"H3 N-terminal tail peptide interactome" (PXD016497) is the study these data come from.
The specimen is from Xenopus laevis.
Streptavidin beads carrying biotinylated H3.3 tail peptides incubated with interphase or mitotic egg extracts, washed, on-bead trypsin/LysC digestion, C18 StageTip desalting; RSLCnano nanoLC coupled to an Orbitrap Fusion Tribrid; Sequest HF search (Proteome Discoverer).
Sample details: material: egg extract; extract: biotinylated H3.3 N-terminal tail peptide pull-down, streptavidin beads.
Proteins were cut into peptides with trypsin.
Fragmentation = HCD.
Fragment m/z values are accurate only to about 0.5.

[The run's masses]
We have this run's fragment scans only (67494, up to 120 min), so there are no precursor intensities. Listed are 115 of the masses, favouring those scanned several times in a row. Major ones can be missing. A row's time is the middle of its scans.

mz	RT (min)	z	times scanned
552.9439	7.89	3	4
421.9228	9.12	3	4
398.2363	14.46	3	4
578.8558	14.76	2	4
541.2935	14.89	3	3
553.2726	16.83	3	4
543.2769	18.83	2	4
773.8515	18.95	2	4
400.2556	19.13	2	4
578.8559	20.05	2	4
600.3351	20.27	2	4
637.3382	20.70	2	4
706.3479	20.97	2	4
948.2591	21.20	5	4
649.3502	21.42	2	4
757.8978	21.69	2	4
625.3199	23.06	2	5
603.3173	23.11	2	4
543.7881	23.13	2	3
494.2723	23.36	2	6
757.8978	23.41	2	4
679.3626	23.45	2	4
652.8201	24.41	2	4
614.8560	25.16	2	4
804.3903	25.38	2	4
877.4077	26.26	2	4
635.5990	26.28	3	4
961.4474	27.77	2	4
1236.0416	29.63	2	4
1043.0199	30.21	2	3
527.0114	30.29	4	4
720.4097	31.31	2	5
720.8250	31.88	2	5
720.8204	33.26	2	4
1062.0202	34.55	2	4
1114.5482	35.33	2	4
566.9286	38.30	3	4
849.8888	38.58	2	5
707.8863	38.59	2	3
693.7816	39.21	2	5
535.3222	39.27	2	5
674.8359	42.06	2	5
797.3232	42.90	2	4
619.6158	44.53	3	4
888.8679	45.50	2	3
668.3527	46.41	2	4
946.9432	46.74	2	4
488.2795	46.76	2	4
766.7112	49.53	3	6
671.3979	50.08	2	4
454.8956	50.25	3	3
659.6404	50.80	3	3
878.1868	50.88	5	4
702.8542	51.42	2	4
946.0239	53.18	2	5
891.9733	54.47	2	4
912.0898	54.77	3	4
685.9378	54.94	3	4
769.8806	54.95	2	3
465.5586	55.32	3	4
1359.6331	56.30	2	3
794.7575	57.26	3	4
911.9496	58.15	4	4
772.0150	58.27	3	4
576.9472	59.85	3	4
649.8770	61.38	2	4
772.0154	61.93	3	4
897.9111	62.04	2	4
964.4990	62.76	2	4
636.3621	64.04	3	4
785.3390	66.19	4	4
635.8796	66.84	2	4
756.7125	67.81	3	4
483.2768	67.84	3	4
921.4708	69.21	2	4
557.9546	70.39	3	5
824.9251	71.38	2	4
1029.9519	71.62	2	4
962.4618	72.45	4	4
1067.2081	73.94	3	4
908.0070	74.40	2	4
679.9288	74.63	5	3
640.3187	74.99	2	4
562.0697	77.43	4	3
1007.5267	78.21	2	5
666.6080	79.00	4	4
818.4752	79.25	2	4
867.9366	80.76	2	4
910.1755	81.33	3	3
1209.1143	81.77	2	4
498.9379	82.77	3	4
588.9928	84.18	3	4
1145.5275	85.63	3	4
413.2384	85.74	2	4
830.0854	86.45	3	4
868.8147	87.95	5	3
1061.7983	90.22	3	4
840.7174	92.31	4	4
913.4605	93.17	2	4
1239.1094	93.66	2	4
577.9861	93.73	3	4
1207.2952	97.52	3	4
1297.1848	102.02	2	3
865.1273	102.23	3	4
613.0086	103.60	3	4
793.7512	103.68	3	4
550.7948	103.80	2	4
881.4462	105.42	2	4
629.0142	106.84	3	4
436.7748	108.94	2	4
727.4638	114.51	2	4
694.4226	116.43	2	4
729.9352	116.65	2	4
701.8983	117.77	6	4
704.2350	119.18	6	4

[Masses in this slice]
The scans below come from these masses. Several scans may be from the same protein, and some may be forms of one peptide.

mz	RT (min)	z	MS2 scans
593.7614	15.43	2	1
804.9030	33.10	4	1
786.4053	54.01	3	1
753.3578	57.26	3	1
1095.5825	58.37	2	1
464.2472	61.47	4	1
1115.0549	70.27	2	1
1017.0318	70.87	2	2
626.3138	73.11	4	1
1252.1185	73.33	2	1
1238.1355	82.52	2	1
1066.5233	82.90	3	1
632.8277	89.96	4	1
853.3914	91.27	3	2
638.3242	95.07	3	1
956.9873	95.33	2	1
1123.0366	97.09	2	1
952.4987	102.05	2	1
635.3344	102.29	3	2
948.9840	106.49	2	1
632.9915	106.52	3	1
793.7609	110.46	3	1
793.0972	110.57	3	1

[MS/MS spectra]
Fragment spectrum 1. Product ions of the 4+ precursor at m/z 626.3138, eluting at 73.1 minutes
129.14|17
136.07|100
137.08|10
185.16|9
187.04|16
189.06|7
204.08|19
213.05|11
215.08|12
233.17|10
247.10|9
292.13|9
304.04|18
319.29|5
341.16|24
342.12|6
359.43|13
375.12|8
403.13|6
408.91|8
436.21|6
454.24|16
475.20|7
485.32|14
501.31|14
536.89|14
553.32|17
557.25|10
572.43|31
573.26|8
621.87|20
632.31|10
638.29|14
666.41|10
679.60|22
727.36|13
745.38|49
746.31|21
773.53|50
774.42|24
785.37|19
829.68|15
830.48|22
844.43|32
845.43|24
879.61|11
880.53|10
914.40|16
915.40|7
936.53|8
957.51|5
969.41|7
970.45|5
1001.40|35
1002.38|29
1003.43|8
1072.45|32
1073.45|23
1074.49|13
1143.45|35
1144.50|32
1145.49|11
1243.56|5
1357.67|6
Peak labels:
204.08 y2
319.29 y3
475.20 y4
638.29 y5
785.37 y6
914.40 y7
1001.40 y8
501.31 y8 2+
1072.45 y9
536.89 y9 2+
1143.45 y10
572.43 y10 2+
1357.67 y12
679.60 y12 2+
773.53 y14 2+
829.68 y15 2+
879.61 y16 2+
292.13 b3
632.31 b6
745.38 b7
844.43 b8
957.51 b9
187.04 y2-NH3
727.36 b7-H2O
1243.56 b12-NH3
129.14 b2 or y1-H2O
136.07 immonium Y
746.31 b7 iso1
915.40 y7 iso1
1073.45 y9 iso1
Match: AGYPDKIVIGMDVAASEFYRDGK (very strong)

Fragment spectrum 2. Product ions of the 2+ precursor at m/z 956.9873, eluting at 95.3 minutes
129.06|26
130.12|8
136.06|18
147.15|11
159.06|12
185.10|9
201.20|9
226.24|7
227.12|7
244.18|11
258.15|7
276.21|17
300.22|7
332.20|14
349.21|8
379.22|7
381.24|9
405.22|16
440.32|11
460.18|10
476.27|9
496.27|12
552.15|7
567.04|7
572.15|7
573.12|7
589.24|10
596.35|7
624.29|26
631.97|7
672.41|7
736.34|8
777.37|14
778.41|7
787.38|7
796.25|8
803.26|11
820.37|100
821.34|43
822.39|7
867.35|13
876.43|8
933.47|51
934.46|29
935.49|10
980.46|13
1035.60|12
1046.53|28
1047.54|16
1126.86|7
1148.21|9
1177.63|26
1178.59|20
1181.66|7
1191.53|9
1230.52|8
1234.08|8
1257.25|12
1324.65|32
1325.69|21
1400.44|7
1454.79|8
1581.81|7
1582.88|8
Peak labels:
147.15 y1
381.24 y3
496.27 y4
624.29 y6
820.37 y8
933.47 y9
1046.53 y10
1177.63 y11
1324.65 y12
1581.81 y14
185.10 b2
332.20 b3
460.18 b4
589.24 b5
736.34 b6
867.35 b7
980.46 b8
129.06 y1-H2O
276.21 y2-H2O
572.15 b5-NH3
821.34 y8 iso1
934.46 y9 iso1
1047.54 y10 iso1
1178.59 y11 iso1
1325.69 y12 iso1
1582.88 y14 iso1
Match: LAM[Oxidation]QEFMILPVGADSFK (moderate); else LAM[Oxidation]QEFMILPVGASSFR (very weak)
More than one sequence is compatible with the scan.

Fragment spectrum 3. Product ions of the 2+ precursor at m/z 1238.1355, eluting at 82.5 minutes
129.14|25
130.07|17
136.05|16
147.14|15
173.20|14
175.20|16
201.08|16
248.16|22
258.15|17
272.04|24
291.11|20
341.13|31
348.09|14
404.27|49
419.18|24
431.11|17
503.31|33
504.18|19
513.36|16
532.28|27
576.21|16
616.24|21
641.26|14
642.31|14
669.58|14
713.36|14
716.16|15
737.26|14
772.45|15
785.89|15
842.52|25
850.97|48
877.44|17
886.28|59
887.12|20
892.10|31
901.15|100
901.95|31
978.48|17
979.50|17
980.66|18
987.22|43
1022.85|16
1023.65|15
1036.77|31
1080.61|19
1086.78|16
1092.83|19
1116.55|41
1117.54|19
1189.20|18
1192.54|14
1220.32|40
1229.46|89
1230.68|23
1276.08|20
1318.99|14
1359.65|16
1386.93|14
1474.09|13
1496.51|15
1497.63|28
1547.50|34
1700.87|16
Peak labels:
147.14 y1
291.11 y3
404.27 y4
503.31 y5
616.24 y6
842.52 y8
979.50 y9
737.26 y14 2+
1700.87 y17
850.97 y17 2+
431.11 b3
532.28 b4
1496.51 b14
987.22 b18 2+
1036.77 b19 2+
129.14 y1-H2O
1116.55 y10 or b10
1359.65 b13 or y13
1229.46 precursor-H2O 2+
Match: [Acetyl]-MEQTQDGGNLSGVHHIILVLSGK (very strong)

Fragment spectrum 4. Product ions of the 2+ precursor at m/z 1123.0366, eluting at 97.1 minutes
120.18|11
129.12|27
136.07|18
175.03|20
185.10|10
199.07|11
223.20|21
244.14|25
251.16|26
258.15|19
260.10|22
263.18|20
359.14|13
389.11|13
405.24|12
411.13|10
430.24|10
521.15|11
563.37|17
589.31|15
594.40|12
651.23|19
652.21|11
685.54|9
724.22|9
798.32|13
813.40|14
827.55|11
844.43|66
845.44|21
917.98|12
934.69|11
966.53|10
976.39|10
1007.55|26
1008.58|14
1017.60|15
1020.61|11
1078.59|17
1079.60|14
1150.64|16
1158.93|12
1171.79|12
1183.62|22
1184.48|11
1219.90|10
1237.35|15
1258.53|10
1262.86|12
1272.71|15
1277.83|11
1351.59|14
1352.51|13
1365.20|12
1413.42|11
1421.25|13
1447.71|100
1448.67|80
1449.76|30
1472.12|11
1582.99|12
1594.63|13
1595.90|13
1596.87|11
Peak labels:
175.03 y1
389.11 y3
563.37 y5
844.43 y8
1007.55 y9
1078.59 y10
1447.71 y14
263.18 b2
651.23 b5
798.32 b6
258.15 y2-H2O
827.55 y8-NH3
120.18 immonium F
136.07 immonium Y
652.21 b5 iso1
845.44 y8 iso1
1008.58 y9 iso1
1079.60 y10 iso1
1448.67 y14 iso1
Match: DFMQEFPNSAAYPAISSITR (strong)

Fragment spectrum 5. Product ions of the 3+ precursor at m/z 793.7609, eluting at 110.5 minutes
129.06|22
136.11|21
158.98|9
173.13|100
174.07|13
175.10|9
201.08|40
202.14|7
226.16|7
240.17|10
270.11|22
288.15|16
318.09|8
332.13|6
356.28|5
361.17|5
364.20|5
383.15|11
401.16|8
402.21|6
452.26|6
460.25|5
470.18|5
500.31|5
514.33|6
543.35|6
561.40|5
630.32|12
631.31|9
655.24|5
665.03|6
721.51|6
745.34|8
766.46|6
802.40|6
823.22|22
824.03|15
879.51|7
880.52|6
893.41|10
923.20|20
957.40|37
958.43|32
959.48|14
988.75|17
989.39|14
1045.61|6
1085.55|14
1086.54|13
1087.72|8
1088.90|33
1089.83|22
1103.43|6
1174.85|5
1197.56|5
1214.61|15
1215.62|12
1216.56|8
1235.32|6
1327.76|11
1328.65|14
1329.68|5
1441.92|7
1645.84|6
Peak labels:
175.10 y1
361.17 y2
460.25 y3
630.32 y5
745.34 y6
957.40 y8
1085.55 y9
1214.61 y10
1327.76 y11
823.22 y14 2+
879.51 y15 2+
923.20 y16 2+
988.75 y17 2+
1088.90 y19 2+
201.08 b2
288.15 b3
401.16 b4
1197.56 y10-NH3
655.24 y11-H2O 2+
270.11 b3-H2O
383.15 b4-H2O
514.33 b5-H2O
173.13 a2
158.98 immonium W
1215.62 y10 iso1
Match: SISLMSIGFLLEKPDDAVVWR at M+3 (very strong)

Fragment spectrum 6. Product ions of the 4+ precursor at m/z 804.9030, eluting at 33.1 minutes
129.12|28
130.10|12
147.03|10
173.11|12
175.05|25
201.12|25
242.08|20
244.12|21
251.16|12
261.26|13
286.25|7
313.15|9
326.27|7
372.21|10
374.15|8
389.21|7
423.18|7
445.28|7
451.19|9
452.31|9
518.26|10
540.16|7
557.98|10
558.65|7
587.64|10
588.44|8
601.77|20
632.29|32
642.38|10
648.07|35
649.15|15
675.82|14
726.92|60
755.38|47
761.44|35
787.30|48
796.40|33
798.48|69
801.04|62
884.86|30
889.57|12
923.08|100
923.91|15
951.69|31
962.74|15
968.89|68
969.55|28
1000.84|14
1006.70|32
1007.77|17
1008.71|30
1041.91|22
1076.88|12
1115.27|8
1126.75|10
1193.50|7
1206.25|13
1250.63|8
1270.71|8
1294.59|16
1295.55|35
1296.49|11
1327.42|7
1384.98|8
Peak labels:
175.05 y1
389.21 y3
518.26 y4
632.29 y5
951.69 y15 2+
1076.88 y17 2+
761.44 y18 3+
923.08 y22 3+
968.89 y23 3+
201.12 b2
451.19 b4
601.77 b10 2+
787.30 b13 2+
372.21 y3-NH3
173.11 a2
286.25 a3
423.18 a4
Match: AEIHDLQEEHIKERQELEQTQNELTR (very strong)

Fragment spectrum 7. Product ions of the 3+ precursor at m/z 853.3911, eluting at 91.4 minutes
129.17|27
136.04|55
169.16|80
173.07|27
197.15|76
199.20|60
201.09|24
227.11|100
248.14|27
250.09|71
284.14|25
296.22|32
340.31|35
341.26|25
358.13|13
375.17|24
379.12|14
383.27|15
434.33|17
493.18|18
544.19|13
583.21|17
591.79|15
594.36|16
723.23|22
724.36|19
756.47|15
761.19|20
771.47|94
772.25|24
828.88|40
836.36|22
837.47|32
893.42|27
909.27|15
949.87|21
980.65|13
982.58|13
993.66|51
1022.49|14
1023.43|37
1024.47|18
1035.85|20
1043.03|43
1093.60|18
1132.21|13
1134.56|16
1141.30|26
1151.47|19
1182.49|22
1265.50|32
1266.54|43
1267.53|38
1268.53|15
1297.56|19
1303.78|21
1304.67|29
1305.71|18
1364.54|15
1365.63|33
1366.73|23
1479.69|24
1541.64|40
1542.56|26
Peak labels:
248.14 y2
434.33 y3
1182.49 y9
591.79 y9 2+
1297.56 y10
1541.64 y12
771.47 y12 2+
828.88 y13 2+
893.42 y14 2+
949.87 y15 2+
993.66 y16 2+
1043.03 y17 2+
1141.30 y19 2+
761.19 y19 3+
375.17 b3
129.17 y1-H2O
1132.21 y19-H2O 2+
358.13 b3-NH3
756.47 b7-NH3
250.09 a2
136.04 immonium Y
1542.56 y12 iso1
Match: NYPVVSIEDPFDQD[Dehydrated]HWEAWTK (weak); else NYPVVSIEDPFDQDHWE[Dehydrated]AWTK (very weak)
These differ only in where the modification sits.

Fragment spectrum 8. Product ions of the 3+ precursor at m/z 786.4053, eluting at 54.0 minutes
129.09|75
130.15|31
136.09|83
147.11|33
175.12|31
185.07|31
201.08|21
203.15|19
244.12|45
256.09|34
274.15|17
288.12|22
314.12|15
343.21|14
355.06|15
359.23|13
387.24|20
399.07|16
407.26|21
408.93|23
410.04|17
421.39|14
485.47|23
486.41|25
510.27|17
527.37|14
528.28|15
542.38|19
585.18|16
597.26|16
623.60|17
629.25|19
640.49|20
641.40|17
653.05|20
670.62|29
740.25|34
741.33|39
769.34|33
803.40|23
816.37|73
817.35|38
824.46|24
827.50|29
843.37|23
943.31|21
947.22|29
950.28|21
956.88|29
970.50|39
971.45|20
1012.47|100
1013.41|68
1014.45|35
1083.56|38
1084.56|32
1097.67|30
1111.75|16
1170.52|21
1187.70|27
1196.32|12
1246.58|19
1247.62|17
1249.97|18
Peak labels:
147.11 y1
244.12 y2
816.37 y8
408.93 y8 2+
1012.47 y10
421.39 b8 2+
970.50 b9
1083.56 b10
542.38 b10 2+
1246.58 b11
956.88 b18 2+
314.12 y3-NH3
824.46 b8-NH3
129.09 y1-H2O or b2 2+
136.09 immonium Y
817.35 y8 iso1
971.45 b9 iso1
1013.41 y10 iso1
1084.56 b10 iso1
1247.62 b11 iso1
Match: KQSVANNVEIYVPVPSDADSPK (very strong)

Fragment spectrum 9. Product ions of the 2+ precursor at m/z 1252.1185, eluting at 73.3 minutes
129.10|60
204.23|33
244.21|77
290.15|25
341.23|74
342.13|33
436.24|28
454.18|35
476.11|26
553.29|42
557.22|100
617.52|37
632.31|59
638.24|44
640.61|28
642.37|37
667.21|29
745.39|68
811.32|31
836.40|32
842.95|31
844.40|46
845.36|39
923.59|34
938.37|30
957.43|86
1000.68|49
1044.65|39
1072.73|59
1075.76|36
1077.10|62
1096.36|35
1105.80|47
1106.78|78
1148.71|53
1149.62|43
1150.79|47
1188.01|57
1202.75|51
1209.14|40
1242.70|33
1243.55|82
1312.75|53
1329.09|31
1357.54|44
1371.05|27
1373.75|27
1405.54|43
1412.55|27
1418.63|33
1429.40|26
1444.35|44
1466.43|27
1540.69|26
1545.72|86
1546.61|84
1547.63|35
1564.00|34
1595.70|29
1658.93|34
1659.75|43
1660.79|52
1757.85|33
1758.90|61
Peak labels:
204.23 y2
638.24 y5
1357.54 y12
1545.72 y14
1658.93 y15
1757.85 y16
129.10 b2
632.31 b6
745.39 b7
844.40 b8
957.43 b9
476.11 a5
1546.61 y14 iso1
1659.75 y15 iso1
Match: AGYPDKIVIGMDVAASEFYRDGK at M+1 (very strong)

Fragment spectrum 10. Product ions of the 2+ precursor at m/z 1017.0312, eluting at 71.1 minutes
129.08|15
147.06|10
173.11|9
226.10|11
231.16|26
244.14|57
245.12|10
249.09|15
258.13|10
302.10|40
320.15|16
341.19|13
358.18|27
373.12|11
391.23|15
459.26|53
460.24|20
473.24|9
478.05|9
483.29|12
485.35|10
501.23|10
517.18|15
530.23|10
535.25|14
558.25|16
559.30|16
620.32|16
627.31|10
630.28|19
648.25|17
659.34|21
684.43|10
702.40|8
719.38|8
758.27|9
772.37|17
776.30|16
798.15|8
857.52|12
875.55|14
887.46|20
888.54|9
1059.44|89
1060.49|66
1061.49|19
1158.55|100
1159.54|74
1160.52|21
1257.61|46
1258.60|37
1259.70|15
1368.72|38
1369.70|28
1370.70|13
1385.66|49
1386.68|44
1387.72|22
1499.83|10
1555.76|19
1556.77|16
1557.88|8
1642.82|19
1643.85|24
Peak labels:
147.06 y1
244.14 y2
358.18 y3
459.26 y4
558.25 y5
659.34 y6
772.37 y7
887.46 y8
1059.44 y10
530.23 y10 2+
1158.55 y11
1257.61 y12
1385.66 y13
1555.76 y15
1642.82 y16
249.09 b2
320.15 b3
391.23 b4
478.05 b5
535.25 b6
648.25 b7
776.30 b8
875.55 b9
129.08 y1-H2O
226.10 y2-H2O
341.19 y3-NH3
684.43 y13-H2O 2+
231.16 b2-H2O
302.10 b3-H2O
373.12 b4-H2O
517.18 b6-H2O
630.28 b7-H2O
758.27 b8-H2O
620.32 a7
857.52 y17 2+ or b9-H2O
888.54 y8 iso1
1060.49 y10 iso1
1159.54 y11 iso1
1258.60 y12 iso1
1386.68 y13 iso1
Match: FTAASGIQVVGDDLTVTNPK (very strong)

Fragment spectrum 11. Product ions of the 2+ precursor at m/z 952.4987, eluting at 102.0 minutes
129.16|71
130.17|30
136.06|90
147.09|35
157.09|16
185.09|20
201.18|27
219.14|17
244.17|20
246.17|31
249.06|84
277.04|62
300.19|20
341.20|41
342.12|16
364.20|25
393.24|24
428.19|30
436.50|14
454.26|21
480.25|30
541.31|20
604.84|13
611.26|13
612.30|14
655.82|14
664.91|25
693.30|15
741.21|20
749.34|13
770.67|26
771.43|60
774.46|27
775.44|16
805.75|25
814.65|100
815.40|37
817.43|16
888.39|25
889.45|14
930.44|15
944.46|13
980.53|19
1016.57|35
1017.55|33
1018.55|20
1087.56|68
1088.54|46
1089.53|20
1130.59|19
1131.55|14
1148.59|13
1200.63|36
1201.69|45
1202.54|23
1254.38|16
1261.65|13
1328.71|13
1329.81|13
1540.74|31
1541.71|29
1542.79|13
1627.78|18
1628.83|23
Peak labels:
147.09 y1
246.17 y2
393.24 y3
480.25 y4
611.26 y5
774.46 y6
1016.57 y8
1087.56 y9
1200.63 y10
1328.71 y11
664.91 y11 2+
1540.74 y13
1627.78 y14
814.65 y14 2+
277.04 b2
364.20 b3
817.43 b7
888.39 b8
1130.59 b10
129.16 y1-H2O
655.82 y11-H2O 2+
249.06 a2
944.46 precursor-NH3 2+
775.44 y6 iso1
889.45 b8 iso1
1088.54 y9 iso1
1131.55 b10 iso1
1329.81 y11 iso1
1541.71 y13 iso1
Match: YISPDKLAELYMSFVK (very strong)

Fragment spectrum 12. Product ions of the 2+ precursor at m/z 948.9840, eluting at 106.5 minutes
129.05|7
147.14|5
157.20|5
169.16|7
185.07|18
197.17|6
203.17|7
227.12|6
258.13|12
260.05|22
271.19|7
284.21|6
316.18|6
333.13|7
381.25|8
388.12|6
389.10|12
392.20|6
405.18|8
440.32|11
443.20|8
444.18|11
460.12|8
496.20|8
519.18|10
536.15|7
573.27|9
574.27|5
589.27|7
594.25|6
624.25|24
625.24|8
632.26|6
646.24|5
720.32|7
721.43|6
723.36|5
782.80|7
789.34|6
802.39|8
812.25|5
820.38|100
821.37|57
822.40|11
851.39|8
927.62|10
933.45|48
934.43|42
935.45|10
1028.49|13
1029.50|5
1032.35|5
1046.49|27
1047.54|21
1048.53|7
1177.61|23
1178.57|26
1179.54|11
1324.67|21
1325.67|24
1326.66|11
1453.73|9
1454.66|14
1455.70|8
Peak labels:
147.14 y1
381.25 y3
496.20 y4
624.25 y6
723.36 y7
820.38 y8
933.45 y9
1046.49 y10
1177.61 y11
589.27 y11 2+
1324.67 y12
1453.73 y13
185.07 b2
316.18 b3
444.18 b4
573.27 b5
720.32 b6
851.39 b7
129.05 y1-H2O
802.39 y8-H2O
1028.49 y10-H2O
157.20 a2
625.24 y6 iso1
821.37 y8 iso1
1047.54 y10 iso1
Match: LAMQEFMILPVGADSFK (very strong)

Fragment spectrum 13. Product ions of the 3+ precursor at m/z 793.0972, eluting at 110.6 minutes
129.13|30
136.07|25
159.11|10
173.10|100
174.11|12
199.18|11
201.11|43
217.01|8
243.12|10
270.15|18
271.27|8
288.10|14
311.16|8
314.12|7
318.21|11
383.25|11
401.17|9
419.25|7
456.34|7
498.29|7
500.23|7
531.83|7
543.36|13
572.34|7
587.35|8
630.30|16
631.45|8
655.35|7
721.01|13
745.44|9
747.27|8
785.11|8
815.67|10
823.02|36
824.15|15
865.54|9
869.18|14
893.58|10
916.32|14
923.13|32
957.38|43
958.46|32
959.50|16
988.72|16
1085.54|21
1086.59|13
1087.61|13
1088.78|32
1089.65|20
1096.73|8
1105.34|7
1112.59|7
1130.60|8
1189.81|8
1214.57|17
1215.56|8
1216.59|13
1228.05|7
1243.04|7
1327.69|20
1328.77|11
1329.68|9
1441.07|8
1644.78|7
Peak labels:
630.30 y5
745.44 y6
957.38 y8
1085.54 y9
1214.57 y10
1327.69 y11
721.01 y12 2+
1644.78 y14
823.02 y14 2+
923.13 y16 2+
988.72 y17 2+
1088.78 y19 2+
201.11 b2
288.10 b3
401.17 b4
655.35 y11-H2O 2+
270.15 b3-H2O
383.25 b4-H2O
173.10 a2
159.11 immonium W
631.45 y5 iso1
958.46 y8 iso1
1086.59 y9 iso1
1215.56 y10 iso1
1328.77 y11 iso1
Match: SISLMSIGFLLEKPDDAVVWR at M+1 (very strong)

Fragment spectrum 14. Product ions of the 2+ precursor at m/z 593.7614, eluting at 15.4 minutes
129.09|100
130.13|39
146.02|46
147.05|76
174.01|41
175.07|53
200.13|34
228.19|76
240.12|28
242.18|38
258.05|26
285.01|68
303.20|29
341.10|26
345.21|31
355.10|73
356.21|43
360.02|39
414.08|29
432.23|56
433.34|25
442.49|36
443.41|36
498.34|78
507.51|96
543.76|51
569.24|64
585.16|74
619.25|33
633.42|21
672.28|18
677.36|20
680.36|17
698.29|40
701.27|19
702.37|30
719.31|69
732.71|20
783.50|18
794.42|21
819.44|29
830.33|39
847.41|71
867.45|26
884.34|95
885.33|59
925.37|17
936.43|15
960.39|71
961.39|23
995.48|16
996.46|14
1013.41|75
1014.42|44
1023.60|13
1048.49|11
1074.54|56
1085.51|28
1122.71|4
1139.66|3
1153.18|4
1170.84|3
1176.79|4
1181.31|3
Peak labels:
175.07 y1
345.21 y3
432.23 y4
569.24 y5
698.29 y6
884.34 y8
1013.41 y9
174.01 b1
303.20 b2
360.02 b3
680.36 y6-H2O
995.48 y9-H2O
146.02 a1
285.01 b2-H2O or y5 2+
414.08 y7 2+ or y4-H2O
885.33 y8 iso1
1014.42 y9 iso1
Match: [Acetyl]-MEGEEHSGLR (very strong)

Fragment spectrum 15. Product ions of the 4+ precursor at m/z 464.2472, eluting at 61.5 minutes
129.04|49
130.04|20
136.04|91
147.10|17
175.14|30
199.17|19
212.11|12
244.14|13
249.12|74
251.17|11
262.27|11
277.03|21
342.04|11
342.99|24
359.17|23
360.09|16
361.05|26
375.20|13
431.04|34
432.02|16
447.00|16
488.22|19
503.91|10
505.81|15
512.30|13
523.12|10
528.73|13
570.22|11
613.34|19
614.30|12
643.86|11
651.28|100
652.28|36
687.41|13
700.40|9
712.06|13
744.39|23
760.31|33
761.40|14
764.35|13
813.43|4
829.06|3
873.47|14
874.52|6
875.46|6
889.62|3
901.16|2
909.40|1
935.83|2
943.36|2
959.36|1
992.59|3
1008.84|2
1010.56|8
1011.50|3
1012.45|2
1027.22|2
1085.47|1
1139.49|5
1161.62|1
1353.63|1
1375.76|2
Peak labels:
175.14 y1
262.27 y2
375.20 y3
512.30 y4
613.34 y5
760.31 y6
873.47 y7
1010.56 y8
505.81 y8 2+
1139.49 y9
570.22 y9 2+
643.86 y10 2+
744.39 y12 2+
244.14 y2-H2O
992.59 y8-H2O
129.04 a2
687.41 y11 2+ or a7
761.40 y6 iso1
874.52 y7 iso1
1011.50 y8 iso1
Match: GVIPNSFEHIFTHISR (very strong)

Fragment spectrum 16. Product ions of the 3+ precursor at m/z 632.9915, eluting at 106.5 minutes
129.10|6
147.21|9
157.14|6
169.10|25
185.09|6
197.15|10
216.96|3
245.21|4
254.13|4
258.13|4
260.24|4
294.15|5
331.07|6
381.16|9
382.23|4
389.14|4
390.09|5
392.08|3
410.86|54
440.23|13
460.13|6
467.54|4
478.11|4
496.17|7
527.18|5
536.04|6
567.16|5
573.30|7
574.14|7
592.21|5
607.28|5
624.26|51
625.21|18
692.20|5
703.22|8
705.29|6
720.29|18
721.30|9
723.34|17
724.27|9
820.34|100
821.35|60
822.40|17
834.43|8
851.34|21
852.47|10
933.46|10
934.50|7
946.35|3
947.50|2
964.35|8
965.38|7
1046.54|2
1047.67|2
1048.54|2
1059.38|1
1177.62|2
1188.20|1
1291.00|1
Same neutral mass as scan 12, at another charge and at about the same time. Shared peaks include that scan's y3, y4, y6, y7, y8, y9, y10 and y11.
Peak labels:
147.21 y1
294.15 y2
381.16 y3
496.17 y4
567.16 y5
624.26 y6
723.34 y7
820.34 y8
410.86 y8 2+
933.46 y9
1046.54 y10
1177.62 y11
185.09 b2
573.30 b5
720.29 b6
851.34 b7
964.35 b8
129.10 y1-H2O
478.11 y4-H2O
607.28 y6-NH3
705.29 y7-H2O
703.22 b6-NH3
946.35 b8-H2O
157.14 a2
625.21 y6 iso1
721.30 b6 iso1
724.27 y7 iso1
821.35 y8 iso1
852.47 b7 iso1
934.50 y9 iso1
Match: LAMQEFMILPVGADSFK (very strong)

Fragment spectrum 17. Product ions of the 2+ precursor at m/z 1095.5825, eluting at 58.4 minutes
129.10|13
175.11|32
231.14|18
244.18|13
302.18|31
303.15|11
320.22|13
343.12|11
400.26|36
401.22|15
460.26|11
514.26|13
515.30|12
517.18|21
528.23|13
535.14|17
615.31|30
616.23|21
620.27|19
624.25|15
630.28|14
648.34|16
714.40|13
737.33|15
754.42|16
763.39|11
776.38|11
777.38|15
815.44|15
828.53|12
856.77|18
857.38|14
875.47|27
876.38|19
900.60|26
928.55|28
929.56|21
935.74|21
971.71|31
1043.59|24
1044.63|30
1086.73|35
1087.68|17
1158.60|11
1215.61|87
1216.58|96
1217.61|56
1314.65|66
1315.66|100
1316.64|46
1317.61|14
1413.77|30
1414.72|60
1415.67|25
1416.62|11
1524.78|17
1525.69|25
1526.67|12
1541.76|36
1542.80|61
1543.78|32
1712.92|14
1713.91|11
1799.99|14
Peak labels:
175.11 y1
400.26 y3
514.26 y4
615.31 y5
714.40 y6
815.44 y7
928.55 y8
1043.59 y9
1158.60 y10
1215.61 y11
1314.65 y12
1413.77 y13
1541.76 y14
856.77 y16 2+
935.74 y18 2+
320.22 b3
535.14 b6
648.34 b7
776.38 b8
875.47 b9
1524.78 y14-NH3
231.14 b2-H2O
302.18 b3-H2O
460.26 b5-H2O
517.18 b6-H2O
630.28 b7-H2O
857.38 b9-H2O
620.27 a7
876.38 b9 iso1
929.56 y8 iso1
Match: FTAASGIQVVGDDLTVTNPKR at M+1 (weak)

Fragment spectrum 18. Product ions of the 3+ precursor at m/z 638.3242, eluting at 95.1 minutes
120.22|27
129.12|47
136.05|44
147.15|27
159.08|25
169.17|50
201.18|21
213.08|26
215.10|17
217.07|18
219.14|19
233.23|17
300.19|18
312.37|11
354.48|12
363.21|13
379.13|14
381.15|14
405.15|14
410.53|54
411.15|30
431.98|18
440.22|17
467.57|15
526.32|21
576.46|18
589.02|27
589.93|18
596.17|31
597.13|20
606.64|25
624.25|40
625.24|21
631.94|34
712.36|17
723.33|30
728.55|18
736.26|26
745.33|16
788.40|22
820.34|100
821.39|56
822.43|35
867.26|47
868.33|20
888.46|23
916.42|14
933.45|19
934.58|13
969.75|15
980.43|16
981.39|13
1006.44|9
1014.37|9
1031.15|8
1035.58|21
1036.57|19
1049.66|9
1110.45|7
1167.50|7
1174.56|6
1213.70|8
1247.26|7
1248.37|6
Against scan 12, this peptide measures about 16.00 Da heavier. Shared peaks include scan 12's y1, y3, y6, y7, y8 and y9. Shifted by that mass: that scan's b6 to 736.26, b7 to 867.26.
Peak labels:
147.15 y1
381.15 y3
624.25 y6
723.33 y7
820.34 y8
410.53 y8 2+
933.45 y9
736.26 b6
867.26 b7
980.43 b8
596.17 b10 2+
129.12 y1-H2O
363.21 y3-H2O
916.42 y9-NH3
631.94 precursor-H2O 3+
625.24 y6 iso1
821.39 y8 iso1
868.33 b7 iso1
934.58 y9 iso1
981.39 b8 iso1
Match: LAM[Oxidation]QEFMILPVGADSFK (strong); else LAMQEFM[Oxidation]ILPVGADSFK (very weak)
These differ only in where the modification sits.

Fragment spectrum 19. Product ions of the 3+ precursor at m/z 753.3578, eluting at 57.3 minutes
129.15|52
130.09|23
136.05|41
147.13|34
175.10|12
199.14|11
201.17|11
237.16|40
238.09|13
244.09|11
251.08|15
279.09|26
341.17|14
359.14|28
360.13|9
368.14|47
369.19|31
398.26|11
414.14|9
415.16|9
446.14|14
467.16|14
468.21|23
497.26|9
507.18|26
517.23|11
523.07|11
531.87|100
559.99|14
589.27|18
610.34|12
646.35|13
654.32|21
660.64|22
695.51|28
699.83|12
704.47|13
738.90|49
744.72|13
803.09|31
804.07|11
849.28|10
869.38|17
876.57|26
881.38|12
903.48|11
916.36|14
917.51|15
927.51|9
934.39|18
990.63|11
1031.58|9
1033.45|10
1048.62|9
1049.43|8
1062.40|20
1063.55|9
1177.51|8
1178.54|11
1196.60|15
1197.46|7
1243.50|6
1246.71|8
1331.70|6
Peak labels:
147.13 y1
359.14 y3
446.14 y4
1062.40 y9
531.87 y9 2+
1177.51 y10
589.27 y10 2+
695.51 y12 2+
738.90 y13 2+
803.09 y14 2+
876.57 y15 2+
934.39 y16 2+
990.63 y17 2+
279.09 b2
507.18 b4
654.32 b5
869.38 b7
1196.60 b10
129.15 y1-H2O
244.09 y2-H2O
341.17 y3-H2O
251.08 a2
136.05 immonium Y
360.13 y3 iso1
1063.55 y9 iso1
1197.46 b10 iso1
Match: YDLDFKSPDDPSRYISPDK (very strong)

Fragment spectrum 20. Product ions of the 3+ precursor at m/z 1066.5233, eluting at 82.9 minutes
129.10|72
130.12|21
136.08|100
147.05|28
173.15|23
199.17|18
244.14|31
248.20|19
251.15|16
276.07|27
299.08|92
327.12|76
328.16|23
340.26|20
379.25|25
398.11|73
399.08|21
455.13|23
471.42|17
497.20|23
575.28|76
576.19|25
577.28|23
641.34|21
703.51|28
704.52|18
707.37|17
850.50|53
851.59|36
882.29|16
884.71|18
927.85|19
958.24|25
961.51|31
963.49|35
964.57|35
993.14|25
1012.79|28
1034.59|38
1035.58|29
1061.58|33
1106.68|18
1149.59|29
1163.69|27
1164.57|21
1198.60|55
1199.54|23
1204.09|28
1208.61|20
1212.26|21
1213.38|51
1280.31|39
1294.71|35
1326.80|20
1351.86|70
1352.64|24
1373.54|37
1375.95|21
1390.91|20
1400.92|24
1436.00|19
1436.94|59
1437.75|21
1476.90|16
Peak labels:
147.05 y1
248.20 y2
379.25 y3
575.28 y5
703.51 y6
850.50 y7
963.49 y8
1034.59 y9
1163.69 y10
1326.80 y11
707.37 y12 2+
1400.92 y24 2+
1436.00 y25 2+
327.12 b2
398.11 b3
497.20 b4
129.10 y1-H2O
299.08 a2
927.85 b16-NH3 2+ or b16-H2O 2+
1204.09 y21-NH3 2+ or y21-H2O 2+
136.08 immonium Y
399.08 b3 iso1
576.19 y5 iso1
851.59 y7 iso1
1035.58 y9 iso1
1164.57 y10 iso1
Match: YYAVNYPLRDGIDDESYEAIFKPVMTK (very strong)

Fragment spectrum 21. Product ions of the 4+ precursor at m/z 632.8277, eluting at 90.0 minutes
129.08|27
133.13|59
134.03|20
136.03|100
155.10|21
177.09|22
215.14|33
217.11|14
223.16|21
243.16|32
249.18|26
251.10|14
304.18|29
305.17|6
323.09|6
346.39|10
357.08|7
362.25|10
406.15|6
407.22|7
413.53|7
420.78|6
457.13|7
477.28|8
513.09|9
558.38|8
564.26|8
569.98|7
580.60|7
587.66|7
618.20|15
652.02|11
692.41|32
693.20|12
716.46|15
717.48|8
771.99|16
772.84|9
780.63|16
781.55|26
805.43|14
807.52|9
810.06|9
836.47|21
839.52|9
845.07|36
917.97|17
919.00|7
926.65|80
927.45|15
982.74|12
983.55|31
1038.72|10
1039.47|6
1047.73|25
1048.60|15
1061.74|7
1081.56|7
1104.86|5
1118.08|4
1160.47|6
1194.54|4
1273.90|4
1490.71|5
Peak labels:
362.25 y3
477.28 y4
692.41 y6
805.43 y7
652.02 y11 2+
716.46 y12 2+
845.07 y14 2+
926.65 y15 2+
618.20 y15 3+
1047.73 y17 2+
564.26 b5
420.78 b7 2+
129.08 y1-H2O
217.11 y2-NH3
771.99 y13-H2O 2+
1038.72 y17-H2O 2+
304.18 b3-H2O
407.22 a4
917.97 y15-NH3 2+ or y15-H2O 2+
136.03 immonium Y
Match: ASYLEIYQEEIRDLLSKDQSK (very strong)

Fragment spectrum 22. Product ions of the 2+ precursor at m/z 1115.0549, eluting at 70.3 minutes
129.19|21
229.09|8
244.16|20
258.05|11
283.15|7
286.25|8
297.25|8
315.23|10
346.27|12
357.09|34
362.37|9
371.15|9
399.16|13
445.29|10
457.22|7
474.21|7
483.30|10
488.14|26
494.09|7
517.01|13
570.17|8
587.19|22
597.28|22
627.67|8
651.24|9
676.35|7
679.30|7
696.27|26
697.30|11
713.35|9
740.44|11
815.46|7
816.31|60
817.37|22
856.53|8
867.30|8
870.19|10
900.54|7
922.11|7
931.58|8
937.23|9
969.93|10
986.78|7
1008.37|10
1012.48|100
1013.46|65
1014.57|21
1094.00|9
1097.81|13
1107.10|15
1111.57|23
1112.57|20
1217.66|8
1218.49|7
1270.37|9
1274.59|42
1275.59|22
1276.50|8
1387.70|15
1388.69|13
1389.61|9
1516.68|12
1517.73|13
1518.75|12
Against scan 8, this peptide measures about 128.10 Da lighter. Recurring here: scan 8's y2, y8 and y10.
Peak labels:
244.16 y2
816.31 y8
1012.48 y10
1111.57 y11
1274.59 y12
1387.70 y13
1516.68 y14
315.23 b3
713.35 b7
1217.66 b11
856.53 y16-H2O 2+
297.25 b3-H2O
483.30 b5-NH3
597.28 b6-NH3
696.27 b7-NH3
697.30 b7-NH3 iso1
817.37 y8 iso1
1013.46 y10 iso1
1112.57 y11 iso1
1218.49 b11 iso1
1275.59 y12 iso1
1388.69 y13 iso1
1517.73 y14 iso1
Match: QSVANNVEIYVPVPSDADSPK (very strong)

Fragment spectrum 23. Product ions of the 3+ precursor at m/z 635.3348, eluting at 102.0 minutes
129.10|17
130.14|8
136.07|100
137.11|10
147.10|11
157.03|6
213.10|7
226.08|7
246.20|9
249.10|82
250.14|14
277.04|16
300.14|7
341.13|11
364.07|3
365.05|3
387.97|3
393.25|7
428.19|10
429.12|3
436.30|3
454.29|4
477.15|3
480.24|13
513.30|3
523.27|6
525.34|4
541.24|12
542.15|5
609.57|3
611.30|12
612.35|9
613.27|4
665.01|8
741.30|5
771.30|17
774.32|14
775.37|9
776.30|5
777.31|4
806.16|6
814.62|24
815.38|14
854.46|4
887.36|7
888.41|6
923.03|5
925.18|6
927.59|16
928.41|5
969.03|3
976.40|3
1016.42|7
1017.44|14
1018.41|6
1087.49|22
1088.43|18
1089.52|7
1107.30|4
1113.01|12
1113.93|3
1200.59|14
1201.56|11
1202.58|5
Same neutral mass as scan 11, at another charge and at about the same time. The peaks in common include scan 11's y4, y5, y6, y8, y9, y10, y11 2+ and y14 2+.
Peak labels:
147.10 y1
246.20 y2
393.25 y3
480.24 y4
611.30 y5
774.32 y6
887.36 y7
1016.42 y8
1087.49 y9
1200.59 y10
665.01 y11 2+
771.30 y13 2+
814.62 y14 2+
277.04 b2
364.07 b3
1017.44 b9
129.10 y1-H2O
249.10 a2
136.07 immonium Y
1018.41 b9 iso1
1088.43 y9 iso1
1201.56 y10 iso1
Match: YISPDKLAELYMSFVK (very strong)

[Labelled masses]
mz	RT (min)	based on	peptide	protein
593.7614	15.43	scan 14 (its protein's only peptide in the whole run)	[Acetyl]-MEGEEHSGLR	commd8.S (rests on one peptide)
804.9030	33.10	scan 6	AEIHDLQEEHIKERQELEQTQNELTR	kif3b.S
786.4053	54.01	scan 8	KQSVANNVEIYVPVPSDADSPK	ap1m2.L
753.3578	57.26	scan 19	YDLDFKSPDDPSRYISPDK	eno1
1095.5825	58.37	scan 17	FTAASGIQVVGDDLTVTNPKR at M+1 (only a guess)	eno1, if the peptide is right
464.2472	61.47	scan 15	GVIPNSFEHIFTHISR	kif3b.S
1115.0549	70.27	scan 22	QSVANNVEIYVPVPSDADSPK	ap1m2.L
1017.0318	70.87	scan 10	FTAASGIQVVGDDLTVTNPK	eno1
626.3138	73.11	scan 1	AGYPDKIVIGMDVAASEFYRDGK	eno1
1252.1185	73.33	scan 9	AGYPDKIVIGMDVAASEFYRDGK at M+1	eno1
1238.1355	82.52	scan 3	[Acetyl]-MEQTQDGGNLSGVHHIILVLSGK	nubp2
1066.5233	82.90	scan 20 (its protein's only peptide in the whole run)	YYAVNYPLRDGIDDESYEAIFKPVMTK	hdac1-b (rests on one peptide)
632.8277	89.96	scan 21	ASYLEIYQEEIRDLLSKDQSK	kif3b.S
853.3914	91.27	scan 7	NYPVVSIEDPFDQD[Dehydrated]HWEAWTK (only a guess)	eno1, if the peptide is right
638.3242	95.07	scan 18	LAM[Oxidation]QEFMILPVGADSFK (site uncertain)	eno1
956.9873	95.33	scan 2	LAM[Oxidation]QEFMILPVGADSFK (uncertain)	eno1, if the peptide is right
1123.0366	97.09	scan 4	DFMQEFPNSAAYPAISSITR	a variant or close relative of nubp2
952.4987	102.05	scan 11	YISPDKLAELYMSFVK	eno1
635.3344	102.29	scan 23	YISPDKLAELYMSFVK	eno1
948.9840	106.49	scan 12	LAMQEFMILPVGADSFK	eno1
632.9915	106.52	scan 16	LAMQEFMILPVGADSFK	eno1
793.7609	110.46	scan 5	SISLMSIGFLLEKPDDAVVWR at M+3	nubp2
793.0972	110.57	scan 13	SISLMSIGFLLEKPDDAVVWR at M+1	nubp2

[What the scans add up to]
- Scans 1, 9, 10, 11, 12, 16, 18, 19 and 23: 5 peptides of Alpha-enolase (eno1, P08734). These scans cover residues 163-179, 234-285 and 307-326 of its 434 residues. Scans 2, 7 and 17 may belong here too.
- Scans 3, 4, 5 and 13: 3 peptides of Cytosolic Fe-S cluster assembly factor nubp2 (nubp2, Q6DEE4) or of its close relatives.
- Scans 6, 15 and 21: 3 peptides of Kinesin-like protein (kif3b.S, A0A1L8EKI7). These scans cover residues 117-132, 142-162 and 553-578 of its 744 residues.
- Scans 8 and 22: 2 peptides of Adaptor related protein complex 1 subunit mu 2 L homeolog (ap1m2.L, Q6DDI4). These scans cover residues 303-324 of its 423 residues.